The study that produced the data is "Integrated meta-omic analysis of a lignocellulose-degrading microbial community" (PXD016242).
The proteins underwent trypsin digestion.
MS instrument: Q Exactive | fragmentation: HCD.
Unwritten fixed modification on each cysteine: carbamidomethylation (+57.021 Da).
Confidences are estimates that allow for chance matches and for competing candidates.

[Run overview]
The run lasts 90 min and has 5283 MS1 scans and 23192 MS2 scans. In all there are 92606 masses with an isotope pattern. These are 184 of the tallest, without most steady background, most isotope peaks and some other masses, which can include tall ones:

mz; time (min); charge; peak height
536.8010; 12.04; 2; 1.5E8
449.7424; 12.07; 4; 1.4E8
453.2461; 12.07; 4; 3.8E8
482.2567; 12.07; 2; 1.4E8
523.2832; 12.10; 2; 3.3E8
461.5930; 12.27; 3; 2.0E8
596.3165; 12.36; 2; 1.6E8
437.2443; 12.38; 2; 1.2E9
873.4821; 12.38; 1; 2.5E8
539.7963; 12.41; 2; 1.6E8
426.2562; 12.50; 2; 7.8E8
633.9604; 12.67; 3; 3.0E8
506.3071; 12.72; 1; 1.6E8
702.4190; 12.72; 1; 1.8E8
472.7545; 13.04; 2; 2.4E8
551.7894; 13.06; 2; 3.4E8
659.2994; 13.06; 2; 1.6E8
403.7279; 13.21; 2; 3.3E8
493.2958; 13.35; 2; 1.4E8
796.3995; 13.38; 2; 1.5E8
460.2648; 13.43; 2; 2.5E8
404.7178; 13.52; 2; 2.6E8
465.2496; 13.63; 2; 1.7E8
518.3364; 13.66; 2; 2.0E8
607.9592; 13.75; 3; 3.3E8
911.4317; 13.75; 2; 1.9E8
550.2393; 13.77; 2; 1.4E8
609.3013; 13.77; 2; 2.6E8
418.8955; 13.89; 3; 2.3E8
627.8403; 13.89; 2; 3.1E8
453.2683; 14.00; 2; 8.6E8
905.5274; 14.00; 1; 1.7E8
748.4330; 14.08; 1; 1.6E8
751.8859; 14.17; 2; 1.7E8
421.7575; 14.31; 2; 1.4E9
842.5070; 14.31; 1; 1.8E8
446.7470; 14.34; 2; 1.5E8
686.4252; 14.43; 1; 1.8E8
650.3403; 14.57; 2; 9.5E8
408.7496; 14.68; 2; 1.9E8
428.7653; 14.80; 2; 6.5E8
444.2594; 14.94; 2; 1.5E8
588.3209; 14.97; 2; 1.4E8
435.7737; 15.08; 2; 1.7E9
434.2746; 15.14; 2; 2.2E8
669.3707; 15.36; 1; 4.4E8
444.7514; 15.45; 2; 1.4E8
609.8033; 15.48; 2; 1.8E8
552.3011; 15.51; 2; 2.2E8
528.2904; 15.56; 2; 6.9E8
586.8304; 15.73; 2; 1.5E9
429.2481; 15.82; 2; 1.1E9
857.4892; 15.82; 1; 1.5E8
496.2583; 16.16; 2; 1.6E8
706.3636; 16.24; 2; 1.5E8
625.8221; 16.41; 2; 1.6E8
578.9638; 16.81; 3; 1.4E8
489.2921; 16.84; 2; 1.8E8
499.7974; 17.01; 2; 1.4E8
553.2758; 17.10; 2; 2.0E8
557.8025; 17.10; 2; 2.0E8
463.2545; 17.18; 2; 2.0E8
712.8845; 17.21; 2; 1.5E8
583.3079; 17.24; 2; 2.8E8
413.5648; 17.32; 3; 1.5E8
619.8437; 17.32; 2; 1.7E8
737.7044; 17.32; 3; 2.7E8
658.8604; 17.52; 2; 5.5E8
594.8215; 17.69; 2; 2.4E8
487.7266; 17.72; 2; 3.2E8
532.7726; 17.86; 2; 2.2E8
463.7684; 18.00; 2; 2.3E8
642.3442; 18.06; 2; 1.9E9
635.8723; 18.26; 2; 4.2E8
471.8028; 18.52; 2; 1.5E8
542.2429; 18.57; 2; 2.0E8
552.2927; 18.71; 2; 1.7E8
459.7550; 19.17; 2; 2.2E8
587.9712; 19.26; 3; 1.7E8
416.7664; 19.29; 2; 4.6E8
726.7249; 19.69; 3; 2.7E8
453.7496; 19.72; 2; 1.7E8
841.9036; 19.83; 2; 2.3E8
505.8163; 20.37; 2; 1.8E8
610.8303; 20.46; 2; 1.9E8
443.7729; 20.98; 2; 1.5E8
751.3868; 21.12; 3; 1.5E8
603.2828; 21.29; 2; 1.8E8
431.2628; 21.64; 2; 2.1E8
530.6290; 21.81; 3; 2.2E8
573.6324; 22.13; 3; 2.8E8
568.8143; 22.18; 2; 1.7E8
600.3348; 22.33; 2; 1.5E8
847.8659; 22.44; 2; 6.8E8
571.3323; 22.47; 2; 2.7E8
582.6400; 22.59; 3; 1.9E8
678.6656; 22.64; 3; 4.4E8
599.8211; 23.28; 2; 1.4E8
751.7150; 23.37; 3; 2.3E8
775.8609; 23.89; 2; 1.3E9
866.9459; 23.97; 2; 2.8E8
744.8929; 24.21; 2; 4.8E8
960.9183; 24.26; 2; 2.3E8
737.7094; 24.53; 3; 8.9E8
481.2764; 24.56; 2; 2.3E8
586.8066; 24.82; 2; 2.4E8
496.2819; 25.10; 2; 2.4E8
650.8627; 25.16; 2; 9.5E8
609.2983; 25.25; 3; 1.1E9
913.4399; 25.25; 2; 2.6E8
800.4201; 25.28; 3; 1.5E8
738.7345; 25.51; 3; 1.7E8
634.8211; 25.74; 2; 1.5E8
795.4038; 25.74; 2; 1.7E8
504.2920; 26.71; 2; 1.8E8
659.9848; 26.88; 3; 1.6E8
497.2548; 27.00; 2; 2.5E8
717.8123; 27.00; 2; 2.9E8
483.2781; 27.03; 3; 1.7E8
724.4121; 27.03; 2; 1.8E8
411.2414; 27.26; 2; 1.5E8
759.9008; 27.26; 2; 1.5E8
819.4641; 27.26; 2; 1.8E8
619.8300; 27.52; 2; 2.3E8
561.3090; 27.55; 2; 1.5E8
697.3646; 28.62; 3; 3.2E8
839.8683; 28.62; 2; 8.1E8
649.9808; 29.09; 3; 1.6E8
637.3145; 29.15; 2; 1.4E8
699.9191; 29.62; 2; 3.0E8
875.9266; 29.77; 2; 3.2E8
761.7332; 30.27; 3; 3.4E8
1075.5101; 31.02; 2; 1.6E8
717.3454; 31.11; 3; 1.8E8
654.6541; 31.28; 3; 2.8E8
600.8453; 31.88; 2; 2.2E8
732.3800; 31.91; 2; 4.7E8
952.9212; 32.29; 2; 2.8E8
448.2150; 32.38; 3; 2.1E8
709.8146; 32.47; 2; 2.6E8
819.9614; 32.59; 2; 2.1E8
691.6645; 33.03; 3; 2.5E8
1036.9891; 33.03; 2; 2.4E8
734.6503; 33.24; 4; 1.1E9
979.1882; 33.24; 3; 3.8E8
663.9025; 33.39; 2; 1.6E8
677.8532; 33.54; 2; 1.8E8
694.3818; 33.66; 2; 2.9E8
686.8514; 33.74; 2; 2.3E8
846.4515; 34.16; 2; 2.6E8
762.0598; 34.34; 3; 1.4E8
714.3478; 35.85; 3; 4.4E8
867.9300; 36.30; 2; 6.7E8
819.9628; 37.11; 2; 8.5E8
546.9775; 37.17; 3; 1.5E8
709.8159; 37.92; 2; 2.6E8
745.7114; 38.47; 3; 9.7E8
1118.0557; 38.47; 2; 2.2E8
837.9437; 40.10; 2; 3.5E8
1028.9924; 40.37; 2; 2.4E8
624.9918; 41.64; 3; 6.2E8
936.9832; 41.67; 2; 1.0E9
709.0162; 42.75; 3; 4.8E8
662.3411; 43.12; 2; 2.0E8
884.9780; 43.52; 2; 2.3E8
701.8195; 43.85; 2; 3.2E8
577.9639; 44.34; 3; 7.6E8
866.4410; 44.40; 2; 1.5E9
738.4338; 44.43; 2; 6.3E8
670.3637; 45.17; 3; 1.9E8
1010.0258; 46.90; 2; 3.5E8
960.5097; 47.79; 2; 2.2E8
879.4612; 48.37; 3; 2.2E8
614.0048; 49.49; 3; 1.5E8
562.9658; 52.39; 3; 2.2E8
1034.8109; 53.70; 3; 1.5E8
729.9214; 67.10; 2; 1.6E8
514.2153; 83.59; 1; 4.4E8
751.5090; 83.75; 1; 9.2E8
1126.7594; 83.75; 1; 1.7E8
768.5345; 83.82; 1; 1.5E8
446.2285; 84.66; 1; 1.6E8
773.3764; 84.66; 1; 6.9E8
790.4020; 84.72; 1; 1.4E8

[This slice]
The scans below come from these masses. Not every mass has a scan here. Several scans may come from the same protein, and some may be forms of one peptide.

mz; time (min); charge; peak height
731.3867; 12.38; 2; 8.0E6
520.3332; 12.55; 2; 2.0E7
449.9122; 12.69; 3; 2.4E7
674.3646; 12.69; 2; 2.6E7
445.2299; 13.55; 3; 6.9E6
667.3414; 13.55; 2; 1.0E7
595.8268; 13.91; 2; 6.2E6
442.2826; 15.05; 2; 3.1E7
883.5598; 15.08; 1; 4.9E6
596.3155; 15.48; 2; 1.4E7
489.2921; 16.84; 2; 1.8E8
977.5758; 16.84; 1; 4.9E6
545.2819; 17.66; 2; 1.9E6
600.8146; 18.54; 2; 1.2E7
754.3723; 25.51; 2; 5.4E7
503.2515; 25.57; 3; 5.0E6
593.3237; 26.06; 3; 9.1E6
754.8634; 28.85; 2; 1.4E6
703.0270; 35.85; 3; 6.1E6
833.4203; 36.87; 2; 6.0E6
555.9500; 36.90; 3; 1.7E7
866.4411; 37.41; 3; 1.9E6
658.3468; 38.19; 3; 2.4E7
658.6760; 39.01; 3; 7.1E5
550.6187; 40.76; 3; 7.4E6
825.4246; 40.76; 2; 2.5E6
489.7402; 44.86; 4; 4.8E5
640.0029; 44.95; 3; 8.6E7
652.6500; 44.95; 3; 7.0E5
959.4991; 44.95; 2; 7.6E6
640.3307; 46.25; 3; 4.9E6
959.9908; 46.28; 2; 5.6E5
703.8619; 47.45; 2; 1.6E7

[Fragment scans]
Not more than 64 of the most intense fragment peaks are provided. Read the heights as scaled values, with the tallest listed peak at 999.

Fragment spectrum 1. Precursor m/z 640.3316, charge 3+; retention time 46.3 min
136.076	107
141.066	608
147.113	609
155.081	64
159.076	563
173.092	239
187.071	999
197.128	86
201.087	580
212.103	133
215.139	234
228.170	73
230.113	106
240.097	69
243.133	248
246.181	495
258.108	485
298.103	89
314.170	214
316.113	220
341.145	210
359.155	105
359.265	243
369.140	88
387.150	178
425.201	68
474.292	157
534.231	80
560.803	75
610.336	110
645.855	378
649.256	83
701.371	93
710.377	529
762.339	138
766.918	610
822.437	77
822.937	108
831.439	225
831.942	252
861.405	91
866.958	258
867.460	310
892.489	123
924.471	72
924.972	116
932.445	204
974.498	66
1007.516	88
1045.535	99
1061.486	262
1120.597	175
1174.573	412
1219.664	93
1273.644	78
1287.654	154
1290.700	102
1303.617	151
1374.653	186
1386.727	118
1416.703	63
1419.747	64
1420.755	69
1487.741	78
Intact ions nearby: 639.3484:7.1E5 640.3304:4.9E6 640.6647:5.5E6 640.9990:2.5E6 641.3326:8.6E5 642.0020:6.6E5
Best candidate: ADAELQ[Deamidated]AVIDRFDDIVK (0.99)
Source protein: Aspartokinase (Cthe_1375, A3DF78, Acetivibrio thermocellus)
Fragment matches:
  147.113 y(1)
  159.076 a(2)
  173.092 int AE-28
  187.071 b(2)
  201.087 int AE
  215.139 int EL-28
  228.170 y(2)-18
  230.113 a(3)
  240.097 b(3)-18
  243.133 int EL
  246.181 y(2)
  258.108 b(3)
  298.103 int DAE-18
  314.170 int AEL
  316.113 int DAE
  359.155 a(4)
  359.265 y(3)
  369.140 b(4)-18
  387.150 b(4)
  474.292 y(4)
  534.231 int DRFD
  560.803 y(9)^2+
  610.336 y(10)^2+
  645.855 y(11)^2+
  701.371 y(12)-18^2+
  710.377 y(12)^2+
  766.918 y(13)^2+
  822.437 y(14)-18^2+
  822.937 y(14)-18^2+ isotope
  831.439 y(14)^2+
  831.942 y(14)^2+ isotope
  866.958 y(15)^2+
  867.460 y(15)^2+ isotope
  892.489 y(7)
  924.471 y(16)^2+
  924.972 y(16)^2+ isotope
  1007.516 y(8)
  1120.597 y(9)
  1219.664 y(10)
  1290.700 y(11)
  1419.747 y(12)
  1420.755 y(12) isotope

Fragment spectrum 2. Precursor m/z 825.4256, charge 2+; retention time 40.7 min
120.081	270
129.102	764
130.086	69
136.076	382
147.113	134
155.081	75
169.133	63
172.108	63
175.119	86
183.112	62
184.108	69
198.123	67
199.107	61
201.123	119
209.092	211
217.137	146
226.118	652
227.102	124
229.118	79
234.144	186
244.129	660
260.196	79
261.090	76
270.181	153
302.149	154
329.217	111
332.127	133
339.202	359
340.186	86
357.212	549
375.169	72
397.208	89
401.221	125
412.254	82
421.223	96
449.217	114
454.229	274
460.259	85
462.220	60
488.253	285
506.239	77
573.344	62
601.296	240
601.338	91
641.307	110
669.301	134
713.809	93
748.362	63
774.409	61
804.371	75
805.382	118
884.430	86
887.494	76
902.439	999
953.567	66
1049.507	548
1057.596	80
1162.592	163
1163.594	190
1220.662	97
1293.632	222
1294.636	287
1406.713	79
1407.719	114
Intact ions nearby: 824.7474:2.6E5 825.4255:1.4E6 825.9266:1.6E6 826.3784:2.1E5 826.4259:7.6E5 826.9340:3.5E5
Best candidate: DKIMIFPGFFGYSK (0.99)
Source protein: Aspartokinase (Cthe_1375, A3DF78, Acetivibrio thermocellus)
Fragment matches:
  120.081 imm(F)
  129.102 y(1)-18
  130.086 y(1)-17
  136.076 imm(Y)
  147.113 y(1)
  155.081 int PG
  226.118 b(2)-18
  227.102 b(2)-17
  234.144 y(2)
  244.129 b(2)
  302.149 int FPG
  329.217 a(3)
  339.202 b(3)-18
  340.186 b(3)-17
  357.212 b(3)
  397.208 y(3)
  449.217 int FPGF
  454.229 y(4)
  460.259 a(4)
  488.253 b(4)
  506.239 int PGFFG
  573.344 a(5)
  601.296 y(5)
  601.338 b(5)
  669.301 int PGFFGY
  748.362 y(6)
  805.382 y(7)
  884.430 y(8)-18
  902.439 y(8)
  1049.507 y(9)
  1162.592 y(10)
  1163.594 y(10) isotope
  1293.632 y(11)
  1294.636 y(11) isotope
  1406.713 y(12)
  1407.719 y(12) isotope

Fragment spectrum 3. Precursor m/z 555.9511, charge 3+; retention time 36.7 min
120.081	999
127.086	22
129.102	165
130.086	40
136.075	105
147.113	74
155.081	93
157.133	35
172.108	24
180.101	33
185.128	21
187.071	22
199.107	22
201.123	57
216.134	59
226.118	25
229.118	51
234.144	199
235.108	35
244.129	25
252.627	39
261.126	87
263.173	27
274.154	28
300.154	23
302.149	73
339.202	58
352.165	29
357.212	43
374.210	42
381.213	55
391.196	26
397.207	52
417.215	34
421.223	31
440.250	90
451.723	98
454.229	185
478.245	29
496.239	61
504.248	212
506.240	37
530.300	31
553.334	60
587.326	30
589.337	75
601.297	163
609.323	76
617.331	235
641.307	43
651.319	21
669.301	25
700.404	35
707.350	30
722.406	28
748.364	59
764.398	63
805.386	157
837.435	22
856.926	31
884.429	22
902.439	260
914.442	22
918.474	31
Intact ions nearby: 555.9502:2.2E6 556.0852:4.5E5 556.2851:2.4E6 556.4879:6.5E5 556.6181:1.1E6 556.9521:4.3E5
Compared with scan 2, this peptide measures about 15.99 Da heavier. Shared peaks include scan 2's y(1), y(2), y(3), y(4), y(5), y(6), y(7) and y(8). Moved by the same mass: scan 2's b(4) to 504.248, b(5) to 617.331.
Best candidate: DKIM[Oxidation]IFPGFFGYSK (0.99)
Source protein: Aspartokinase (Cthe_1375, A3DF78, Acetivibrio thermocellus)
Fragment matches:
  120.081 imm(F)
  127.086 int PG-28
  129.102 y(1)-18
  130.086 y(1)-17
  136.075 imm(Y)
  147.113 y(1)
  155.081 int PG
  199.107 y(3)^2+
  216.134 a(2)
  226.118 b(2)-18
  234.144 y(2)
  244.129 b(2)
  252.627 b(4)^2+
  261.126 int IM[Oxidation]
  302.149 int FPG
  339.202 b(3)-18
  352.165 int GFF
  357.212 b(3)
  374.210 int IM[Oxidation]I
  397.207 y(3)
  440.250 b(4)-64
  451.723 y(8)^2+
  454.229 y(4)
  504.248 b(4)
  506.240 int PGFFG
  553.334 b(5)-64
  589.337 a(5)
  601.297 y(5)
  617.331 b(5)
  669.301 int PGFFGY
  700.404 b(6)-64
  748.364 y(6)
  764.398 b(6)
  805.386 y(7)
  884.429 y(8)-18
  902.439 y(8)
  918.474 b(8)

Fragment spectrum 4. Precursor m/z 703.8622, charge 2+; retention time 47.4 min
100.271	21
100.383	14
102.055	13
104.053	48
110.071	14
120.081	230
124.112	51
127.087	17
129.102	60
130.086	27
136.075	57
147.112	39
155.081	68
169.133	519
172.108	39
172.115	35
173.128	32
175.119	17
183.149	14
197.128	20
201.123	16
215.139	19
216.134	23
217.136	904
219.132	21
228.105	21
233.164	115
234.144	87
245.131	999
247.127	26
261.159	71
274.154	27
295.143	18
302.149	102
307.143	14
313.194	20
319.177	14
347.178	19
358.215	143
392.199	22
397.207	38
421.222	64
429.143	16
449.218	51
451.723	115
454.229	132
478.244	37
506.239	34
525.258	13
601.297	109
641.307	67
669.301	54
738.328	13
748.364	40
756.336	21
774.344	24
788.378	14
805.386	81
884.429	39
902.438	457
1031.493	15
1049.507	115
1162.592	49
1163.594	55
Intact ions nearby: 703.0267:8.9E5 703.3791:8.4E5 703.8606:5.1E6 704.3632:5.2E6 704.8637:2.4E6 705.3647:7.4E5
Against scan 2, the neutral mass is about 243.13 Da lighter. Recurring here: that scan's y(3), y(4), y(5), y(6), y(7), y(8), y(9) and y(10). Shifted by that mass: that scan's b(4) to 245.131 (b(2) here), b(5) to 358.215 (b(3) here).
Best candidate: IMIFPGFFGYSK (0.99)
Source protein: Aspartokinase (Cthe_1375, A3DF78, Acetivibrio thermocellus)
Fragment matches:
  104.053 imm(M)
  120.081 imm(F)
  127.087 int PG-28
  129.102 y(1)-18
  130.086 y(1)-17
  136.075 imm(Y)
  147.112 y(1)
  155.081 int PG
  216.134 y(2)-18
  217.136 a(2)
  233.164 int IF-28
  234.144 y(2)
  245.131 b(2)
  261.159 int IF
  295.143 int FF
  302.149 int FPG
  358.215 b(3)
  392.199 int MIF
  397.207 y(3)
  449.218 int FPGF
  451.723 y(8)^2+
  454.229 y(4)
  506.239 int PGFFG
  525.258 y(9)^2+
  601.297 y(5)
  669.301 int PGFFGY
  748.364 y(6)
  805.386 y(7)
  884.429 y(8)-18
  902.438 y(8)
  1031.493 y(9)-18
  1049.507 y(9)
  1162.592 y(10)
  1163.594 y(10) isotope

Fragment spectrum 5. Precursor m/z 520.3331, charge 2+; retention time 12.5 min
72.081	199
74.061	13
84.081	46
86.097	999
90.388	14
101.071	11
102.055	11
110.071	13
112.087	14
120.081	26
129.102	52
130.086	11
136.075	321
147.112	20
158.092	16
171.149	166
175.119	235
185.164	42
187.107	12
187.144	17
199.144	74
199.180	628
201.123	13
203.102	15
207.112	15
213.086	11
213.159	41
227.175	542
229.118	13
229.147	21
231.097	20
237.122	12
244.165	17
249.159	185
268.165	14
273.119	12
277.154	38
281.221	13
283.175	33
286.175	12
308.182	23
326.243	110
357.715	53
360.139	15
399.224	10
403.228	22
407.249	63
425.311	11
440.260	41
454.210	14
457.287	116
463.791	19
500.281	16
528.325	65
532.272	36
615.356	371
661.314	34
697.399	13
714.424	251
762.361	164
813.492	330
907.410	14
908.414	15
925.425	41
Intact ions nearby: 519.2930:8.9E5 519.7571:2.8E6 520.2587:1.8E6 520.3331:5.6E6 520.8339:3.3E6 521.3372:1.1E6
Best candidate: LIVVSAPGKR (0.99)
Source protein: Aspartokinase (Cthe_1375, A3DF78, Acetivibrio thermocellus)
Fragment matches:
  72.081 imm(V)
  84.081 imm(K-17)
  86.097 imm(L/I)
  112.087 imm(R-17)
  158.092 y(1)-17
  171.149 int VV-28
  175.119 y(1)
  185.164 int IV-28
  187.107 int VS
  199.144 int VV
  199.180 a(2)
  213.159 int IV
  227.175 b(2)
  268.165 int VVS-18
  283.175 int PGK
  286.175 int VVS
  308.182 y(6)^2+
  326.243 b(3)
  357.715 y(7)^2+
  407.249 y(8)^2+
  425.311 b(4)
  440.260 y(4)-17
  457.287 y(4)
  463.791 y(9)^2+
  528.325 y(5)
  615.356 y(6)
  697.399 y(7)-17
  714.424 y(7)
  813.492 y(8)

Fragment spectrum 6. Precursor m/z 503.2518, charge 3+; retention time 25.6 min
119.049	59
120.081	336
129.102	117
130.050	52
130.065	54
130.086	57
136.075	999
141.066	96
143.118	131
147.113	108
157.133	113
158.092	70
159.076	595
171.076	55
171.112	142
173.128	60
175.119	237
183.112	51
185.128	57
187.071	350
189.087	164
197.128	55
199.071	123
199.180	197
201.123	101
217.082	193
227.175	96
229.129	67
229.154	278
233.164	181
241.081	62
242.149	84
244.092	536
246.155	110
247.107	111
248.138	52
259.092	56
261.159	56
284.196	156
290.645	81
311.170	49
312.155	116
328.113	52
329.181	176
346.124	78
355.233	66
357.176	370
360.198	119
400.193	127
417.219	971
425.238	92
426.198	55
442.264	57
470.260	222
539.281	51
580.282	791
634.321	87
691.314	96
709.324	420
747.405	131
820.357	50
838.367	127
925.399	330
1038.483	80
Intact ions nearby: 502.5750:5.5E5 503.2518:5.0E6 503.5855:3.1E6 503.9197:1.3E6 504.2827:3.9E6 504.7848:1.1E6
Best candidate: DAGLLLSEEYGNAR (0.99)
Source protein: Aspartokinase (Cthe_1375, A3DF78, Acetivibrio thermocellus)
Fragment matches:
  136.075 imm(Y)
  143.118 int GL-28
  158.092 y(1)-17
  159.076 a(2)
  171.112 int GL
  173.128 int LS-28
  175.119 y(1)
  183.112 int LS-18
  187.071 b(2)
  189.087 int SE-28
  199.071 int SE-18
  199.180 int LL-28
  201.123 int LS
  217.082 int SE
  227.175 int LL
  229.129 y(2)-17
  241.081 int EE-18
  242.149 int AGL
  244.092 b(3)
  246.155 y(2)
  259.092 int EE
  284.196 int GLL
  290.645 y(5)^2+
  328.113 int SEE-18
  329.181 a(4)
  346.124 int SEE
  355.233 int AGLL
  357.176 b(4)
  360.198 y(3)
  400.193 y(4)-17
  417.219 y(4)
  442.264 a(5)
  470.260 b(5)
  580.282 y(5)
  691.314 y(6)-18
  709.324 y(6)
  820.357 y(7)-18
  838.367 y(7)
  925.399 y(8)
  1038.483 y(9)

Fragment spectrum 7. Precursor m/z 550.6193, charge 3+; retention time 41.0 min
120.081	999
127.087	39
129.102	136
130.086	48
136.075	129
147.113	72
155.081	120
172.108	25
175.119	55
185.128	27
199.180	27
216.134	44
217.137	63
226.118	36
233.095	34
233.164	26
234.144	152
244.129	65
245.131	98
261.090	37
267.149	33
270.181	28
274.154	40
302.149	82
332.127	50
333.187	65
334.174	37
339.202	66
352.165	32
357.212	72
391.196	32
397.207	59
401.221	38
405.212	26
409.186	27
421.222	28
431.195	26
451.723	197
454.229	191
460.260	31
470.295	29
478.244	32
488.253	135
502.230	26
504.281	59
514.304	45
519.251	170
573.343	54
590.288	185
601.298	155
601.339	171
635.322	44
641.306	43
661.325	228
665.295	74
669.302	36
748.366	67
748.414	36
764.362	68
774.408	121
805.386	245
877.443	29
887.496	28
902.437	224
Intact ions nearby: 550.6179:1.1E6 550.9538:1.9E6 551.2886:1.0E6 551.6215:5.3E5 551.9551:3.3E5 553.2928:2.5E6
The same neutral mass as scan 2, in a different charge state and at about the same time. Recurring here: that scan's y(1), y(2), y(3), y(4), y(5), y(6), y(7) and y(8).
Best candidate: DKIMIFPGFFGYSK (0.99)
Source protein: Aspartokinase (Cthe_1375, A3DF78, Acetivibrio thermocellus)
Fragment matches:
  120.081 imm(F)
  127.087 int PG-28
  129.102 y(1)-18
  130.086 y(1)-17
  136.075 imm(Y)
  147.113 y(1)
  155.081 int PG
  216.134 a(2)
  217.137 int IM-28
  226.118 b(2)-18
  234.144 y(2)
  244.129 b(2)
  245.131 int IM
  302.149 int FPG
  339.202 b(3)-18
  352.165 int GFF
  357.212 b(3)
  397.207 y(3)
  409.186 int GFFG
  451.723 y(8)^2+
  454.229 y(4)
  460.260 a(4)
  488.253 b(4)
  573.343 a(5)
  601.298 y(5)
  601.339 b(5)
  669.302 int PGFFGY
  748.366 y(6)
  805.386 y(7)
  902.437 y(8)

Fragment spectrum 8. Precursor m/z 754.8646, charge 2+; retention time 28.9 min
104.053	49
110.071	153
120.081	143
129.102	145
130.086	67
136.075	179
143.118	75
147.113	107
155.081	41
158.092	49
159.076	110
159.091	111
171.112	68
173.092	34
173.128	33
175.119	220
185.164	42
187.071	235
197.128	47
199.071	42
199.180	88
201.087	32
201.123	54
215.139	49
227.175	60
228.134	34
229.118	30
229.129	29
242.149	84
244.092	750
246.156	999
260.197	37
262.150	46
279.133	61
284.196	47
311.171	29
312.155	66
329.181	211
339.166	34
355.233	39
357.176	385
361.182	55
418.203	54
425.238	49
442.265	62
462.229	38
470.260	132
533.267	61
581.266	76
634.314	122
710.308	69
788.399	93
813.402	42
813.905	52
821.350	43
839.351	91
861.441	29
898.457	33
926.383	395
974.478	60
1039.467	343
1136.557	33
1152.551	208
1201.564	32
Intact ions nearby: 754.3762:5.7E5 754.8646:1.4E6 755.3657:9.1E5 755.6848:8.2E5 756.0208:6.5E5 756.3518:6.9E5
Against scan 6, the neutral mass is about 0.98 Da heavier. Recurring here: scan 6's b(2), b(3), b(4), b(5), y(1) and y(2). Moved by the same mass: that scan's y(3) to 361.182, y(4) to 418.203, y(5) to 581.266, y(6) to 710.308, y(7) to 839.351.
Best candidate: DAGLLLSEEYGN[Deamidated]AR (0.99)
Source protein: Aspartokinase (Cthe_1375, A3DF78, Acetivibrio thermocellus)
Fragment matches:
  136.075 imm(Y)
  143.118 int GL-28
  158.092 y(1)-17
  159.076 a(2)
  171.112 int GL
  173.128 int LS-28
  175.119 y(1)
  187.071 b(2)
  199.180 int LL-28
  201.123 int LS
  227.175 int LL
  229.129 y(2)-17
  242.149 int AGL
  244.092 b(3)
  246.156 y(2)
  284.196 int GLL
  329.181 a(4)
  339.166 b(4)-18
  355.233 int AGLL
  357.176 b(4)
  361.182 y(3)
  418.203 y(4)
  442.265 a(5)
  470.260 b(5)
  581.266 y(5)
  710.308 y(6)
  839.351 y(7)
  926.383 y(8)
  1039.467 y(9)
  1152.551 y(10)

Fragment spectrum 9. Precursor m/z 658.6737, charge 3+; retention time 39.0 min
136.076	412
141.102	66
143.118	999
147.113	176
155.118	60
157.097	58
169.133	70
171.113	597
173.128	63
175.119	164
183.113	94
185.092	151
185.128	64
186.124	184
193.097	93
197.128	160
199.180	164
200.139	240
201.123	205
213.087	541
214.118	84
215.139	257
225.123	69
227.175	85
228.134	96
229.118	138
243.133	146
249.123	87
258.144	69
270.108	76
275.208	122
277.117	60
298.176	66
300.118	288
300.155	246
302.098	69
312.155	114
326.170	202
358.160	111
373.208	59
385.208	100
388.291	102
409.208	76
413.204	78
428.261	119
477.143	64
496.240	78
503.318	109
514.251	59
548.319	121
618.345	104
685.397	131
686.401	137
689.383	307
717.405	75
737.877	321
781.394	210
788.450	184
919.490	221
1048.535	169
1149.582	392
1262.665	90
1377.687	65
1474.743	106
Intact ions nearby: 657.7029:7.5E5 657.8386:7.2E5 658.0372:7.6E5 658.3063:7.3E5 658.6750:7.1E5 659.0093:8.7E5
Best candidate: GLELSPDITQ[Deamidated]MVADDLKK (0.99)
Source protein: Aspartokinase (Cthe_1375, A3DF78, Acetivibrio thermocellus)
Fragment matches:
  143.118 a(2)
  147.113 y(1)
  157.097 int SP-28
  171.113 b(2)
  173.128 int LS-28
  183.113 int LS-18
  185.092 int SP
  197.128 int IT-18
  201.123 int LS
  213.087 int PD
  215.139 int IT
  225.123 int LE-18
  229.118 int DI
  243.133 int LE
  275.208 y(2)
  298.176 int LSP
  300.118 int SPD
  300.155 b(3)
  302.098 int ADD
  326.170 int PDI
  388.291 y(3)
  413.204 int LSPD
  503.318 y(4)
  618.345 y(5)
  689.383 y(6)
  737.877 y(13)^2+
  781.394 y(14)^2+
  788.450 y(7)
  919.490 y(8)
  1048.535 y(9)
  1149.582 y(10)
  1262.665 y(11)
  1377.687 y(12)
  1474.743 y(13)

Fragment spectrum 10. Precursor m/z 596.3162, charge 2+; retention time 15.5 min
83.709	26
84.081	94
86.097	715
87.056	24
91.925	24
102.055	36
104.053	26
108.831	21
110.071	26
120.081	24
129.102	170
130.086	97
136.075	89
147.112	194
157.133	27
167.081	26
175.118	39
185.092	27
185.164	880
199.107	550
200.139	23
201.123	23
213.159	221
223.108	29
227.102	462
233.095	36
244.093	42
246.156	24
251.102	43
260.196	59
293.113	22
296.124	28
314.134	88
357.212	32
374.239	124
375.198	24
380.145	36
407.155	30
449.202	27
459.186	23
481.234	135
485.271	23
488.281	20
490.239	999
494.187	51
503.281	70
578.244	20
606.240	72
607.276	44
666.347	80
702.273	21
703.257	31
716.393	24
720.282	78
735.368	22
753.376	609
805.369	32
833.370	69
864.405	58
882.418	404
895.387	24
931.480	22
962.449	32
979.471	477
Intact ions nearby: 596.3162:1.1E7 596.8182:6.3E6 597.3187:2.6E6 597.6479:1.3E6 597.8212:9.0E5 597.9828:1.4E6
Best candidate: VLPESYENLK (0.99)
Source protein: Aspartokinase (Cthe_1375, A3DF78, Acetivibrio thermocellus)
Fragment matches:
  84.081 imm(K-17)
  86.097 imm(L/I)
  87.056 imm(N)
  102.055 imm(E)
  129.102 y(1)-18
  130.086 y(1)-17
  136.075 imm(Y)
  147.112 y(1)
  185.164 a(2)
  199.107 int PE-28
  213.159 b(2)
  223.108 int SY-28
  227.102 int PE
  244.093 int EN
  251.102 int SY
  260.196 y(2)
  293.113 int YE
  296.124 int PES-18
  314.134 int PES
  357.212 y(3)-17
  374.239 y(3)
  380.145 int ESY
  407.155 int YEN
  481.234 y(8)-18^2+
  485.271 y(4)-18
  490.239 y(8)^2+
  494.187 int SYEN
  503.281 y(4)
  606.240 int PESYE
  666.347 y(5)
  720.282 int PESYEN
  735.368 y(6)-18
  753.376 y(6)
  864.405 y(7)-18
  882.418 y(7)
  962.449 y(8)-17
  979.471 y(8)

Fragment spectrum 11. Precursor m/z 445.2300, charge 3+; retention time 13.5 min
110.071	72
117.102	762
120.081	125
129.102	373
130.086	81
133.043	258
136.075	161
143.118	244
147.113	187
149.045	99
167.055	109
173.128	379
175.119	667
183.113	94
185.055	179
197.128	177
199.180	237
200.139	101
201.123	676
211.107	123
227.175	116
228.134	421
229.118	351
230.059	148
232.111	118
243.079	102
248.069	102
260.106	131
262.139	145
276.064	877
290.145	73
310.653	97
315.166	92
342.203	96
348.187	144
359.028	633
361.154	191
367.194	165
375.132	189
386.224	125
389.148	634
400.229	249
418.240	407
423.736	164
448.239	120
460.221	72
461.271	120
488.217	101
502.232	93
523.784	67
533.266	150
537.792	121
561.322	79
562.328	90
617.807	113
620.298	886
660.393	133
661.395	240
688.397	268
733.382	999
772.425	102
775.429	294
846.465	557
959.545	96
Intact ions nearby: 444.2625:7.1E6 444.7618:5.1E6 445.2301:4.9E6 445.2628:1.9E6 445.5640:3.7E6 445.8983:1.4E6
Best candidate: VCDIILSDKDR (0.99)
Source protein: Aspartokinase (Cthe_1375, A3DF78, Acetivibrio thermocellus)
Fragment matches:
  133.043 imm(C(cam))
  175.119 y(1)
  232.111 a(2)
  260.106 b(2)
  290.145 y(2)
  310.653 y(5)^2+
  342.203 int DII
  367.194 y(6)^2+
  375.132 b(3)
  389.148 int CDI
  400.229 y(3)-18
  418.240 y(3)
  423.736 y(7)^2+
  460.221 a(4)
  488.217 b(4)
  502.232 int CDII
  533.266 y(4)
  537.792 y(9)^2+
  617.807 y(10)^2+
  620.298 y(5)
  733.382 y(6)
  846.465 y(7)
  959.545 y(8)

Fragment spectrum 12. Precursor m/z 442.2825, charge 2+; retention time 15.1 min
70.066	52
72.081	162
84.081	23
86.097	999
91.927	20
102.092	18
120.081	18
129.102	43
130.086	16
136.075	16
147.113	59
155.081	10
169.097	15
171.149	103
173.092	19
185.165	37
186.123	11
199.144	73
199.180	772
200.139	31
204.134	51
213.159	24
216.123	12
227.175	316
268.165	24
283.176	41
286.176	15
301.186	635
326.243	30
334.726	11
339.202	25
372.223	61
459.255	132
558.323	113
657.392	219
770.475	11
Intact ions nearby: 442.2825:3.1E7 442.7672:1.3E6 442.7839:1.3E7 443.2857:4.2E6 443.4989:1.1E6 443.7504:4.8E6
Against scan 5, this peptide measures about 156.10 Da lighter. Recurring here: that scan's b(2) and b(3). Moved by the same mass: that scan's y(4) to 301.186 (y(3) here), y(5) to 372.223 (y(4) here), y(6) to 459.255 (y(5) here), y(7) to 558.323 (y(6) here), y(8) to 657.392 (y(7) here).
Best candidate: LIVVSAPGK (0.99)
Source protein: Aspartokinase (Cthe_1375, A3DF78, Acetivibrio thermocellus)
Fragment matches:
  70.066 imm(P)
  72.081 imm(V)
  84.081 imm(K-17)
  86.097 imm(L/I)
  129.102 y(1)-18
  130.086 y(1)-17
  147.113 y(1)
  155.081 int PG
  169.097 int AP
  171.149 int VV-28
  185.165 int IV-28
  186.123 y(2)-18
  199.144 int VV
  199.180 a(2)
  204.134 y(2)
  213.159 int IV
  227.175 b(2)
  268.165 int VVS-18
  283.176 y(3)-18
  286.176 int VVS
  301.186 y(3)
  326.243 b(3)
  372.223 y(4)
  459.255 y(5)
  558.323 y(6)
  657.392 y(7)
  770.475 y(8)

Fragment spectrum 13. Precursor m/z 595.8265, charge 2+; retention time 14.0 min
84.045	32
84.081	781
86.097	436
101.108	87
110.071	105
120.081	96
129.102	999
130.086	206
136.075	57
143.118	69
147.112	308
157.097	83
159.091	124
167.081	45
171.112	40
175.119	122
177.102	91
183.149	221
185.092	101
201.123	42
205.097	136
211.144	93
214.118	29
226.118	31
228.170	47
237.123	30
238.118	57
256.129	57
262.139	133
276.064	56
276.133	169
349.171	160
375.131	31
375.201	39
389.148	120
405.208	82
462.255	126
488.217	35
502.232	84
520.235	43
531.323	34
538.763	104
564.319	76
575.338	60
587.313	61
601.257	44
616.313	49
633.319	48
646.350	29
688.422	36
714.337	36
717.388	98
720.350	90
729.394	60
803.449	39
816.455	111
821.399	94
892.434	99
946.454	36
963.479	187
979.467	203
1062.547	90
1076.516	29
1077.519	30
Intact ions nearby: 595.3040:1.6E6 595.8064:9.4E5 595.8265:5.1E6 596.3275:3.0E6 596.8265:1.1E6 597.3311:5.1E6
Best candidate: KVCDIILSDK (0.99)
Source protein: Aspartokinase (Cthe_1375, A3DF78, Acetivibrio thermocellus)
Fragment matches:
  84.081 imm(K-17)
  86.097 imm(L/I)
  101.108 a(1)
  129.102 y(1)-18
  130.086 y(1)-17
  147.112 y(1)
  211.144 b(2)-17
  228.170 b(2)
  262.139 y(2)
  349.171 y(3)
  375.131 int VCD
  389.148 int CDI
  462.255 y(4)
  488.217 int VCDI
  502.232 int CDII
  575.338 y(5)
  587.313 p-17^2+
  616.313 b(5)
  688.422 y(6)
  729.394 b(6)
  803.449 y(7)
  946.454 y(8)-17
  963.479 y(8)
  1062.547 y(9)

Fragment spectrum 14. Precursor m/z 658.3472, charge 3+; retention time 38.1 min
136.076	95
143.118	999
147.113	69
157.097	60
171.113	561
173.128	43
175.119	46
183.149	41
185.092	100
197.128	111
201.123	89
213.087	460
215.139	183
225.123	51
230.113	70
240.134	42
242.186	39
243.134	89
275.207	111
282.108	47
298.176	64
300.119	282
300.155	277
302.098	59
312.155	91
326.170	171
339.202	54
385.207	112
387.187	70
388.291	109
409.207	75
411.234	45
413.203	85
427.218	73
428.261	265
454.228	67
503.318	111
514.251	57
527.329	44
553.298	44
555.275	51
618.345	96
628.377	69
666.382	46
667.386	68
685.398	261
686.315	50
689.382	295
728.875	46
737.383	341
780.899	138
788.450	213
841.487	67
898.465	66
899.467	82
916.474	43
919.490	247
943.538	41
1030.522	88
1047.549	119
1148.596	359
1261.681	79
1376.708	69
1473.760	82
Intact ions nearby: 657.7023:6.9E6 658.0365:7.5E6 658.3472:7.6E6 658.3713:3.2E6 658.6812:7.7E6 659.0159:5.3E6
Compared with scan 9, this peptide measures about 0.98 Da lighter. Shared peaks include that scan's y(1), y(2), y(3), y(4), y(5), y(6), y(7) and y(8). Moved by the same mass: that scan's y(9) to 1047.549, y(10) to 1148.596, y(11) to 1261.681, y(12) to 1376.708, y(13) to 1473.760.
Best candidate: GLELSPDITQMVADDLKK (0.99)
Source protein: Aspartokinase (Cthe_1375, A3DF78, Acetivibrio thermocellus)
Fragment matches:
  143.118 a(2)
  147.113 y(1)
  157.097 int SP-28
  171.113 b(2)
  173.128 int LS-28
  185.092 int SP
  197.128 int IT-18
  201.123 int LS
  213.087 int PD
  215.139 int IT
  225.123 int LE-18
  230.113 int TQ
  242.186 int LK
  243.134 int LE
  275.207 y(2)
  282.108 int SPD-18
  298.176 int LSP
  300.119 int SPD
  300.155 b(3)
  302.098 int ADD
  326.170 int PDI
  388.291 y(3)
  413.203 int LSPD
  427.218 int ELSP
  503.318 y(4)
  555.275 int PDITQ
  618.345 y(5)
  686.315 int PDITQM
  689.382 y(6)
  728.875 y(13)-17^2+
  737.383 y(13)^2+
  780.899 y(14)^2+
  788.450 y(7)
  919.490 y(8)
  1030.522 y(9)-17
  1047.549 y(9)
  1148.596 y(10)
  1261.681 y(11)
  1376.708 y(12)
  1473.760 y(13)
Likely also present: IPIQDVYSITGVGTVPVGR, 3+, precursor 657.70. Ions: y(1) 175.119, y(4) 428.261, y(5) 527.329, y(6) 628.377, b(6) 666.382, y(7) 685.398, y(9) 841.487, b(8) 916.474

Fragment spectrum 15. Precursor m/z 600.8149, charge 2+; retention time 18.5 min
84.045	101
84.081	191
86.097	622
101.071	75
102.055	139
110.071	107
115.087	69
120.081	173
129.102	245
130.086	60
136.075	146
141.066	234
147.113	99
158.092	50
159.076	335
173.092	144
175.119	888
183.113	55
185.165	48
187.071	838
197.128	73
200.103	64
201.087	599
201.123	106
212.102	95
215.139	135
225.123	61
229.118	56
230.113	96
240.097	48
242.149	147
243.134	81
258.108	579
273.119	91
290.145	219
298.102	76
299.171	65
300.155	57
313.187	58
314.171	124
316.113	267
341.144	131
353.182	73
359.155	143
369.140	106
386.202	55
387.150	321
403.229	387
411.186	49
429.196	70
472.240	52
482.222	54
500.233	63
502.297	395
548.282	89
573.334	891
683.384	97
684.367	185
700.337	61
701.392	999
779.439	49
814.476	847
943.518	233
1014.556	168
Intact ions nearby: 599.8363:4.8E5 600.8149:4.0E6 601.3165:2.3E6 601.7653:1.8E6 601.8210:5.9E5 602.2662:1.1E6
Against scan 1, this peptide measures about 718.36 Da lighter. Recurring here: that scan's b(2), b(3) and b(4). Moved by the same mass: scan 1's y(12) to 701.392 (y(6) here).
Best candidate: ADAELQAVIDR (0.99)
Source protein: Aspartokinase (Cthe_1375, A3DF78, Acetivibrio thermocellus)
Fragment matches:
  84.045 imm(E-18)
  86.097 imm(L/I)
  101.071 imm(Q)
  102.055 imm(E)
  158.092 y(1)-17
  159.076 a(2)
  173.092 int AE-28
  175.119 y(1)
  187.071 b(2)
  200.103 int QA
  201.087 int AE
  201.123 int ID-28
  215.139 int EL-28
  225.123 int EL-18
  229.118 int ID
  230.113 a(3)
  240.097 b(3)-18
  242.149 int LQ
  243.134 int EL
  258.108 b(3)
  273.119 y(2)-17
  290.145 y(2)
  298.102 int DAE-18
  299.171 int QAV
  313.187 int LQA
  314.171 int AEL
  316.113 int DAE
  359.155 a(4)
  369.140 b(4)-18
  386.202 y(3)-17
  387.150 b(4)
  403.229 y(3)
  429.196 int DAEL
  472.240 a(5)
  482.222 b(5)-18
  500.233 b(5)
  502.297 y(4)
  573.334 y(5)
  683.384 y(6)-18
  684.367 y(6)-17
  701.392 y(6)
  814.476 y(7)
  943.518 y(8)
  1014.556 y(9)

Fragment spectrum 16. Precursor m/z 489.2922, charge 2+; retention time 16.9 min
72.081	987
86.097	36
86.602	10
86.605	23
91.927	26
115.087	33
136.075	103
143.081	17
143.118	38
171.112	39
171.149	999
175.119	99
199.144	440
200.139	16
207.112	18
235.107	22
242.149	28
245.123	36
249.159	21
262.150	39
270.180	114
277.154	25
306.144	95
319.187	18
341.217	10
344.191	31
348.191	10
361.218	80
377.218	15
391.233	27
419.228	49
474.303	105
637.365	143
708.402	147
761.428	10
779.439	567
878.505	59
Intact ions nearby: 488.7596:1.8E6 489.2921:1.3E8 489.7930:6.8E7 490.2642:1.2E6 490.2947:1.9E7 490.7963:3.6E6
Best candidate: VVAAYLVSR (0.99)
Source protein: Aspartokinase (Cthe_1375, A3DF78, Acetivibrio thermocellus)
Fragment matches:
  72.081 imm(V)
  86.097 imm(L/I)
  115.087 int AA-28
  136.075 imm(Y)
  143.081 int AA
  143.118 int VA-28
  171.112 int VA
  171.149 a(2)
  175.119 y(1)
  199.144 b(2)
  207.112 int AY-28
  235.107 int AY
  242.149 int VAA
  245.123 y(2)-17
  249.159 int YL-28
  262.150 y(2)
  270.180 b(3)
  277.154 int YL
  306.144 int AAY
  319.187 y(5)^2+
  341.217 b(4)
  344.191 y(3)-17
  348.191 int AYL
  361.218 y(3)
  419.228 int AAYL
  474.303 y(4)
  637.365 y(5)
  708.402 y(6)
  761.428 y(7)-18
  779.439 y(7)
  878.505 y(8)

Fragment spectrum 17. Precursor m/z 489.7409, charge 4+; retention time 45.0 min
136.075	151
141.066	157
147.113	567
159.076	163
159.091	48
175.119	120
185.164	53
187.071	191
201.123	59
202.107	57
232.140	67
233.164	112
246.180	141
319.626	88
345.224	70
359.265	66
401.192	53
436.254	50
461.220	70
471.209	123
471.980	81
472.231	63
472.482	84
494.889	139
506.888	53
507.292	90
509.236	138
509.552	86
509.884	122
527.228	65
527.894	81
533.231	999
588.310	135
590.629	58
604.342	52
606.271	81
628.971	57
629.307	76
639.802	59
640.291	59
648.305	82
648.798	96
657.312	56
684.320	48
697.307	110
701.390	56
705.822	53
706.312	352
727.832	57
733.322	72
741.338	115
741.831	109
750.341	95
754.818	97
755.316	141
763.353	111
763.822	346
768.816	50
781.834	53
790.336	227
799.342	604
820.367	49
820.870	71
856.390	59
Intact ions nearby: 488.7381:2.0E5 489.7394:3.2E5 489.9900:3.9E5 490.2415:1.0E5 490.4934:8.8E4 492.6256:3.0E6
Against scan 1, this peptide measures about 36.96 Da heavier. Shared peaks include that scan's b(2), y(1), y(2) and y(3).
Best candidate: ADAELQAVIDRFDDIVK with a calcium ion in place of two protons (+37.947 Da) (unlocalised) (0.90)
Source protein: Aspartokinase (Cthe_1375, A3DF78, Acetivibrio thermocellus)
Fragment matches:
  147.113 y(1)
  159.076 a(2)
  187.071 b(2)
  246.180 y(2)
  359.265 y(3)
  471.980 y(16)^4+
  472.231 y(16)^4+ isotope
  472.482 y(16)^4+ 2nd isotope
  590.629 y(15)^3+
  628.971 y(16)^3+
  629.307 y(10)^2+
  684.320 b(12)^2+
  733.322 b(13)-17^2+
  741.831 b(13)^2+
  790.336 b(14)-18^2+
  799.342 b(14)^2+

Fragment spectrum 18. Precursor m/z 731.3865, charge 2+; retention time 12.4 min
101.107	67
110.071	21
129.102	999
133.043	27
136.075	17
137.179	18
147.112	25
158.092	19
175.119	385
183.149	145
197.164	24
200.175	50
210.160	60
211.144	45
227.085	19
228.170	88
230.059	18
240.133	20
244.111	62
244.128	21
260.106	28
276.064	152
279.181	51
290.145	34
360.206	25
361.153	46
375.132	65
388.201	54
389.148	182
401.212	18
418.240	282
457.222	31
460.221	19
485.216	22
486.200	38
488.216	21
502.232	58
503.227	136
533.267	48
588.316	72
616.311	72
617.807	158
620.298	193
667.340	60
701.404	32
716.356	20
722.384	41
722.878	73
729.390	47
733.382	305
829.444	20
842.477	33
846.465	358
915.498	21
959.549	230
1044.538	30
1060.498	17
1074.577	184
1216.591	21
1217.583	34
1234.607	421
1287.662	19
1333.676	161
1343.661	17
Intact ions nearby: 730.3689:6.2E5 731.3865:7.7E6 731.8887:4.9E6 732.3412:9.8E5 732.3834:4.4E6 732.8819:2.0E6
Compared with scan 11, the neutral mass is about 128.09 Da heavier. Shared peaks include scan 11's y(2), y(3), y(4), y(5), y(6), y(7), y(8) and y(10)^2+. Shifted by that mass: scan 11's b(2) to 388.201 (b(3) here), b(3) to 503.227 (b(4) here), b(4) to 616.311 (b(5) here).
Best candidate: KVCDIILSDKDR (0.90)
Source protein: Aspartokinase (Cthe_1375, A3DF78, Acetivibrio thermocellus)
Fragment matches:
  101.107 a(1)
  133.043 imm(C(cam))
  158.092 y(1)-17
  175.119 y(1)
  200.175 a(2)
  210.160 b(2)-18
  211.144 b(2)-17
  228.170 b(2)
  244.128 int DK
  260.106 int VC
  276.064 int CD
  290.145 y(2)
  360.206 a(3)
  375.132 int VCD
  388.201 b(3)
  389.148 int CDI
  401.212 y(3)-17
  418.240 y(3)
  485.216 b(4)-18
  486.200 b(4)-17
  488.216 int VCDI
  502.232 int CDII
  503.227 b(4)
  533.267 y(4)
  588.316 a(5)
  616.311 b(5)
  617.807 y(10)^2+
  620.298 y(5)
  667.340 y(11)^2+
  701.404 a(6)
  716.356 y(6)-17
  722.384 p-18^2+
  722.878 p-17^2+
  729.390 b(6)
  733.382 y(6)
  829.444 y(7)-17
  842.477 b(7)
  846.465 y(7)
  959.549 y(8)
  1044.538 b(9)
  1074.577 y(9)
  1216.591 y(10)-18
  1217.583 y(10)-17
  1234.607 y(10)
  1287.662 b(11)
  1333.676 y(11)

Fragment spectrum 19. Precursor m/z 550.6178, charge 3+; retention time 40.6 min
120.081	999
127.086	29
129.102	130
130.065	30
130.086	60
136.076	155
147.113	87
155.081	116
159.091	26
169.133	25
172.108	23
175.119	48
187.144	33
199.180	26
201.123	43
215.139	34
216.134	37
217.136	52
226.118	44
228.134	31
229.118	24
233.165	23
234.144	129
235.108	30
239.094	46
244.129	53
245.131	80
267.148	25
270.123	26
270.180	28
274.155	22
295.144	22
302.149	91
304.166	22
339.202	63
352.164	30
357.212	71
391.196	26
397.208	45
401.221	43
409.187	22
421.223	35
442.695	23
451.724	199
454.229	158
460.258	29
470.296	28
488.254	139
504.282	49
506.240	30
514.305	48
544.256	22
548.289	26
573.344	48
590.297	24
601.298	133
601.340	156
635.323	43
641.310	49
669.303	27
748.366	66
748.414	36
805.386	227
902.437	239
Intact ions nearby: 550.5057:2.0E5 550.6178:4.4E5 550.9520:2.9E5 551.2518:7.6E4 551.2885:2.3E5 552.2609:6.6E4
Same precursor as scan 7 and at about the same time. The peaks in common include scan 7's y(2), y(3), y(4), y(5), y(6), y(7), y(8) and y(8)^2+.
Best candidate: DKIMIFPGFFGYSK (0.99)
Source protein: Aspartokinase (Cthe_1375, A3DF78, Acetivibrio thermocellus)
Fragment matches:
  120.081 imm(F)
  127.086 int PG-28
  129.102 y(1)-18
  130.086 y(1)-17
  136.076 imm(Y)
  147.113 y(1)
  155.081 int PG
  216.134 a(2)
  217.136 int IM-28
  226.118 b(2)-18
  234.144 y(2)
  244.129 b(2)
  245.131 int IM
  267.148 int FF-28
  295.144 int FF
  302.149 int FPG
  339.202 b(3)-18
  352.164 int GFF
  357.212 b(3)
  397.208 y(3)
  409.187 int GFFG
  451.724 y(8)^2+
  454.229 y(4)
  460.258 a(4)
  488.254 b(4)
  506.240 int PGFFG
  573.344 a(5)
  590.297 b(10)-17^2+
  601.298 y(5)
  601.340 b(5)
  669.303 int PGFFGY
  748.366 y(6)
  805.386 y(7)
  902.437 y(8)

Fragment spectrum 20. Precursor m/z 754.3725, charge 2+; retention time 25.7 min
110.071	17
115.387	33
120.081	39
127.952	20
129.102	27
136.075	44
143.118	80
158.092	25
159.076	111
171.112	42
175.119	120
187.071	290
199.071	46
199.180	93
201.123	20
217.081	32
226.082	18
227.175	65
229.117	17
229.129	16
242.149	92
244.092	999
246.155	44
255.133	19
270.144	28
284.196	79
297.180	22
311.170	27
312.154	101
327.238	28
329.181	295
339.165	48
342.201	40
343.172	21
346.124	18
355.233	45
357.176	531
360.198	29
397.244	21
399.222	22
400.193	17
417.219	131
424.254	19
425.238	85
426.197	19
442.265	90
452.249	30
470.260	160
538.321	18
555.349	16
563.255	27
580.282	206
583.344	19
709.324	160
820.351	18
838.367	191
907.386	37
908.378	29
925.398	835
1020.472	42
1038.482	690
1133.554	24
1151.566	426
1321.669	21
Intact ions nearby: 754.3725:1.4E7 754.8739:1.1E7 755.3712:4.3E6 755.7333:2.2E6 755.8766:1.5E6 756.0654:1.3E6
The same neutral mass as scan 6, in a different charge state and at about the same time. Recurring here: that scan's y(2), y(3), y(4), y(5), y(6), y(7), y(8) and y(9).
Best candidate: DAGLLLSEEYGNAR (0.99)
Source protein: Aspartokinase (Cthe_1375, A3DF78, Acetivibrio thermocellus)
Fragment matches:
  136.075 imm(Y)
  143.118 int GL-28
  158.092 y(1)-17
  159.076 a(2)
  171.112 int GL
  175.119 y(1)
  187.071 b(2)
  199.071 int SE-18
  199.180 int LL-28
  201.123 int LS
  217.081 int SE
  226.082 b(3)-18
  227.175 int LL
  229.129 y(2)-17
  242.149 int AGL
  244.092 b(3)
  246.155 y(2)
  284.196 int GLL
  329.181 a(4)
  339.165 b(4)-18
  343.172 y(3)-17
  346.124 int SEE
  355.233 int AGLL
  357.176 b(4)
  360.198 y(3)
  400.193 y(4)-17
  417.219 y(4)
  442.265 a(5)
  452.249 b(5)-18
  470.260 b(5)
  555.349 a(6)
  563.255 y(5)-17
  580.282 y(5)
  583.344 b(6)
  709.324 y(6)
  820.351 y(7)-18
  838.367 y(7)
  907.386 y(8)-18
  908.378 y(8)-17
  925.398 y(8)
  1020.472 y(9)-18
  1038.482 y(9)
  1133.554 y(10)-18
  1151.566 y(10)
  1321.669 y(12)

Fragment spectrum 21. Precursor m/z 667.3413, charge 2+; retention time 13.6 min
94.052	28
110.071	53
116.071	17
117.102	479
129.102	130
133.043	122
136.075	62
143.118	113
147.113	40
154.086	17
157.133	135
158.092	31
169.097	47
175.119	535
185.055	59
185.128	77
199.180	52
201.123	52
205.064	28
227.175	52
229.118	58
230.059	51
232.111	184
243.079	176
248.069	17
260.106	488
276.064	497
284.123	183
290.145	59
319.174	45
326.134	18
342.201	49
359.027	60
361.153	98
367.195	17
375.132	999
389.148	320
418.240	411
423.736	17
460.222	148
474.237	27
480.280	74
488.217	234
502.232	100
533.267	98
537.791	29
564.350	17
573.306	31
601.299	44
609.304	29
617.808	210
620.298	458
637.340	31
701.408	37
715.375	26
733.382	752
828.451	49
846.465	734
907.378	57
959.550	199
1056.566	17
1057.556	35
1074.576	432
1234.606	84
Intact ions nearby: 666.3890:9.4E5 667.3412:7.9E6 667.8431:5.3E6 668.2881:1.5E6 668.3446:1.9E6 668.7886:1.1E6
The same neutral mass as scan 11, in a different charge state and at about the same time. Recurring here: that scan's y(5), y(6), y(6)^2+, y(7), y(7)^2+, y(8), y(9)^2+ and y(10)^2+.
Best candidate: VCDIILSDKDR (0.99)
Source protein: Aspartokinase (Cthe_1375, A3DF78, Acetivibrio thermocellus)
Fragment matches:
  133.043 imm(C(cam))
  158.092 y(1)-17
  175.119 y(1)
  199.180 int II-28
  201.123 int LS
  227.175 int II
  229.118 int DI
  232.111 a(2)
  248.069 int CD-28
  260.106 b(2)
  276.064 int CD
  290.145 y(2)
  342.201 int DII
  367.195 y(6)^2+
  375.132 b(3)
  389.148 int CDI
  418.240 y(3)
  423.736 y(7)^2+
  460.222 a(4)
  480.280 y(8)^2+
  488.217 b(4)
  502.232 int CDII
  533.267 y(4)
  537.791 y(9)^2+
  573.306 a(5)
  601.299 b(5)
  617.808 y(10)^2+
  620.298 y(5)
  715.375 y(6)-18
  733.382 y(6)
  828.451 y(7)-18
  846.465 y(7)
  959.550 y(8)
  1056.566 y(9)-18
  1057.556 y(9)-17
  1074.576 y(9)
  1234.606 y(10)

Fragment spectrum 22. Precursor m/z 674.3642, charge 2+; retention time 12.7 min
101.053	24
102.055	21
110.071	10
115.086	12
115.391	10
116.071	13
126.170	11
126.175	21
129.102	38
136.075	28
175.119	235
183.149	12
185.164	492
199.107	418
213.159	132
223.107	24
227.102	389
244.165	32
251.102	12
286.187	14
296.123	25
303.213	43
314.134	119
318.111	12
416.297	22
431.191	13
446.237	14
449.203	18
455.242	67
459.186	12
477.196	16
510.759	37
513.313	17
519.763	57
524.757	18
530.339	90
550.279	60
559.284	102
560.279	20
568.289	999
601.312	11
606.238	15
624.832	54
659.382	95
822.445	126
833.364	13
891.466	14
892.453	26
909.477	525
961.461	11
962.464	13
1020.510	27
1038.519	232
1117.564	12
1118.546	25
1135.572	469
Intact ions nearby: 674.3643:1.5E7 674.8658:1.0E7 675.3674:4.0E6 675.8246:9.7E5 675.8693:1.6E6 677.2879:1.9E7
Compared with scan 10, this peptide measures about 156.10 Da heavier. Shared peaks include that scan's b(2). Shifted by that mass: scan 10's y(1) to 303.213 (y(2) here), y(2) to 416.297 (y(3) here), y(3) to 530.339 (y(4) here), y(4) to 659.382 (y(5) here), y(5) to 822.445 (y(6) here).
Best candidate: VLPESYENLKR (0.99)
Source protein: Aspartokinase (Cthe_1375, A3DF78, Acetivibrio thermocellus)
Fragment matches:
  102.055 imm(E)
  136.075 imm(Y)
  175.119 y(1)
  185.164 a(2)
  199.107 int PE-28
  213.159 b(2)
  223.107 int SY-28
  227.102 int PE
  251.102 int SY
  286.187 y(2)-17
  296.123 int PES-18
  303.213 y(2)
  314.134 int PES
  416.297 y(3)
  446.237 y(7)-18^2+
  455.242 y(7)^2+
  477.196 int PESY
  510.759 y(8)-18^2+
  513.313 y(4)-17
  519.763 y(8)^2+
  530.339 y(4)
  559.284 y(9)-18^2+
  568.289 y(9)^2+
  606.238 int PESYE
  624.832 y(10)^2+
  659.382 y(5)
  822.445 y(6)
  891.466 y(7)-18
  892.453 y(7)-17
  909.477 y(7)
  1020.510 y(8)-18
  1038.519 y(8)
  1117.564 y(9)-18
  1118.546 y(9)-17
  1135.572 y(9)

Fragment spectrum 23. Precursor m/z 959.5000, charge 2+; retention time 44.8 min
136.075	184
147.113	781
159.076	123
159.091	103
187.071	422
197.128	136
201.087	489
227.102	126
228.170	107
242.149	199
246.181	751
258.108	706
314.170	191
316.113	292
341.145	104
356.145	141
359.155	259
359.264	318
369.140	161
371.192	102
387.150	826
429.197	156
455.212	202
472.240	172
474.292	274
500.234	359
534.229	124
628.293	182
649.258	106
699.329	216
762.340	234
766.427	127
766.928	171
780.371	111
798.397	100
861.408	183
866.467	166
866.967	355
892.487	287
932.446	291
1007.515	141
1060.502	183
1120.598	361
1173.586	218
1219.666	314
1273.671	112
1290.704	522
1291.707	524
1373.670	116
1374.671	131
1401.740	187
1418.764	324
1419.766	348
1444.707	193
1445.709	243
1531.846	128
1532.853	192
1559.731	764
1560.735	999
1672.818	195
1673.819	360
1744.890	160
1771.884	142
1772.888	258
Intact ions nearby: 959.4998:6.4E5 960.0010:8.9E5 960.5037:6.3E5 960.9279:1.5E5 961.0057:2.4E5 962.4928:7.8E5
Compared with scan 1, this peptide measures about 0.99 Da lighter. The peaks in common include scan 1's y(2), y(3), y(4), y(7), y(8), y(9), y(10) and y(11). Moved by the same mass, divided by the ion's charge: scan 1's y(12) to 1418.764, y(13)^2+ to 766.427, y(15)^2+ to 866.467.
Best candidate: ADAELQAVIDRFDDIVK (0.99)
Source protein: Aspartokinase (Cthe_1375, A3DF78, Acetivibrio thermocellus)
Fragment matches:
  147.113 y(1)
  159.076 a(2)
  187.071 b(2)
  201.087 int AE
  228.170 y(2)-18
  242.149 int LQ
  246.181 y(2)
  258.108 b(3)
  314.170 int AEL
  316.113 int DAE
  359.155 a(4)
  359.264 y(3)
  369.140 b(4)-18
  371.192 int ELQ
  387.150 b(4)
  429.197 int DAEL
  472.240 a(5)
  474.292 y(4)
  500.234 b(5)
  534.229 int DRFD
  628.293 b(6)
  699.329 b(7)
  766.427 y(13)^2+
  766.928 y(13)^2+ isotope
  780.371 b(14)^2+
  798.397 b(8)
  866.467 y(15)^2+
  892.487 y(7)
  1007.515 y(8)
  1120.598 y(9)
  1219.666 y(10)
  1273.671 y(11)-17
  1290.704 y(11)
  1291.707 y(11) isotope
  1401.740 y(12)-17
  1418.764 y(12)
  1419.766 y(12) isotope
  1444.707 b(13)
  1445.709 b(13) isotope
  1531.846 y(13)
  1532.853 y(13) isotope
  1559.731 b(14)
  1560.735 b(14) isotope
  1672.818 b(15)
  1673.819 b(15) isotope
  1771.884 b(16)
  1772.888 b(16) isotope

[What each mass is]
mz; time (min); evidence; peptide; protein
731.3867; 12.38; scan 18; KVCDIILSDKDR; Aspartokinase (A3DF78)
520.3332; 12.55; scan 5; LIVVSAPGKR; Aspartokinase (A3DF78)
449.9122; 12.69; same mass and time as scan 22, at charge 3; VLPESYENLKR; Aspartokinase (A3DF78)
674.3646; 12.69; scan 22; VLPESYENLKR; Aspartokinase (A3DF78)
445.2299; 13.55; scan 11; VCDIILSDKDR; Aspartokinase (A3DF78)
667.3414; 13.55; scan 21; VCDIILSDKDR; Aspartokinase (A3DF78)
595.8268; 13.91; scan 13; KVCDIILSDK; Aspartokinase (A3DF78)
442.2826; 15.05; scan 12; LIVVSAPGK; Aspartokinase (A3DF78)
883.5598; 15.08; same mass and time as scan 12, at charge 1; LIVVSAPGK; Aspartokinase (A3DF78)
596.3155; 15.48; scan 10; VLPESYENLK; Aspartokinase (A3DF78)
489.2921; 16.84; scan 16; VVAAYLVSR; Aspartokinase (A3DF78)
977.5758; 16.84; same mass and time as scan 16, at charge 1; VVAAYLVSR; Aspartokinase (A3DF78)
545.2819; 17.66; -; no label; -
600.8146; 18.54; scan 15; ADAELQAVIDR; Aspartokinase (A3DF78)
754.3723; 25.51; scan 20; DAGLLLSEEYGNAR; Aspartokinase (A3DF78)
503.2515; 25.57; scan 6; DAGLLLSEEYGNAR; Aspartokinase (A3DF78)
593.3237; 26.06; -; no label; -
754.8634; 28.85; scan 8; DAGLLLSEEYGN[Deamidated]AR; Aspartokinase (A3DF78)
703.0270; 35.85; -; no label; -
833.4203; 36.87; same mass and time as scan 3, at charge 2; DKIM[Oxidation]IFPGFFGYSK; Aspartokinase (A3DF78)
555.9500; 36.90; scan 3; DKIM[Oxidation]IFPGFFGYSK; Aspartokinase (A3DF78)
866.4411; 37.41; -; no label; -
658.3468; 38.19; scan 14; GLELSPDITQMVADDLKK; Aspartokinase (A3DF78)
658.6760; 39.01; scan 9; GLELSPDITQ[Deamidated]MVADDLKK; Aspartokinase (A3DF78)
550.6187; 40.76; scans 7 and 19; DKIMIFPGFFGYSK; Aspartokinase (A3DF78)
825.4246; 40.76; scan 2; DKIMIFPGFFGYSK; Aspartokinase (A3DF78)
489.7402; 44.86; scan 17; ADAELQAVIDRFDDIVK and a calcium ion in place of two protons (+37.947 Da), position not fixed by the fragments; Aspartokinase (A3DF78)
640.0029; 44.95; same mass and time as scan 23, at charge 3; ADAELQAVIDRFDDIVK; Aspartokinase (A3DF78)
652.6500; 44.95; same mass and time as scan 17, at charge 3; ADAELQAVIDRFDDIVK plus a calcium ion in place of two protons (+37.947 Da), site not determined; Aspartokinase (A3DF78)
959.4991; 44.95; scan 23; ADAELQAVIDRFDDIVK; Aspartokinase (A3DF78)
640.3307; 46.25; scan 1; ADAELQ[Deamidated]AVIDRFDDIVK; Aspartokinase (A3DF78)
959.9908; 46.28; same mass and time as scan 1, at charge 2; ADAELQ[Deamidated]AVIDRFDDIVK; Aspartokinase (A3DF78)
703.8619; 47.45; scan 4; IMIFPGFFGYSK; Aspartokinase (A3DF78)

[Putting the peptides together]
- Scans 1, 2, 3, 4, 5, 6, 7, 8, 9, 10, 11, 12, 13, 14, 15, 16, 17, 18, 19, 20, 21, 22 and 23: 14 peptides of Aspartokinase (Cthe_1375, A3DF78, Acetivibrio thermocellus). These scans cover residues 19-30, 32-41, 65-99, 126-134, 145-169 and 174-187 of its 449 residues.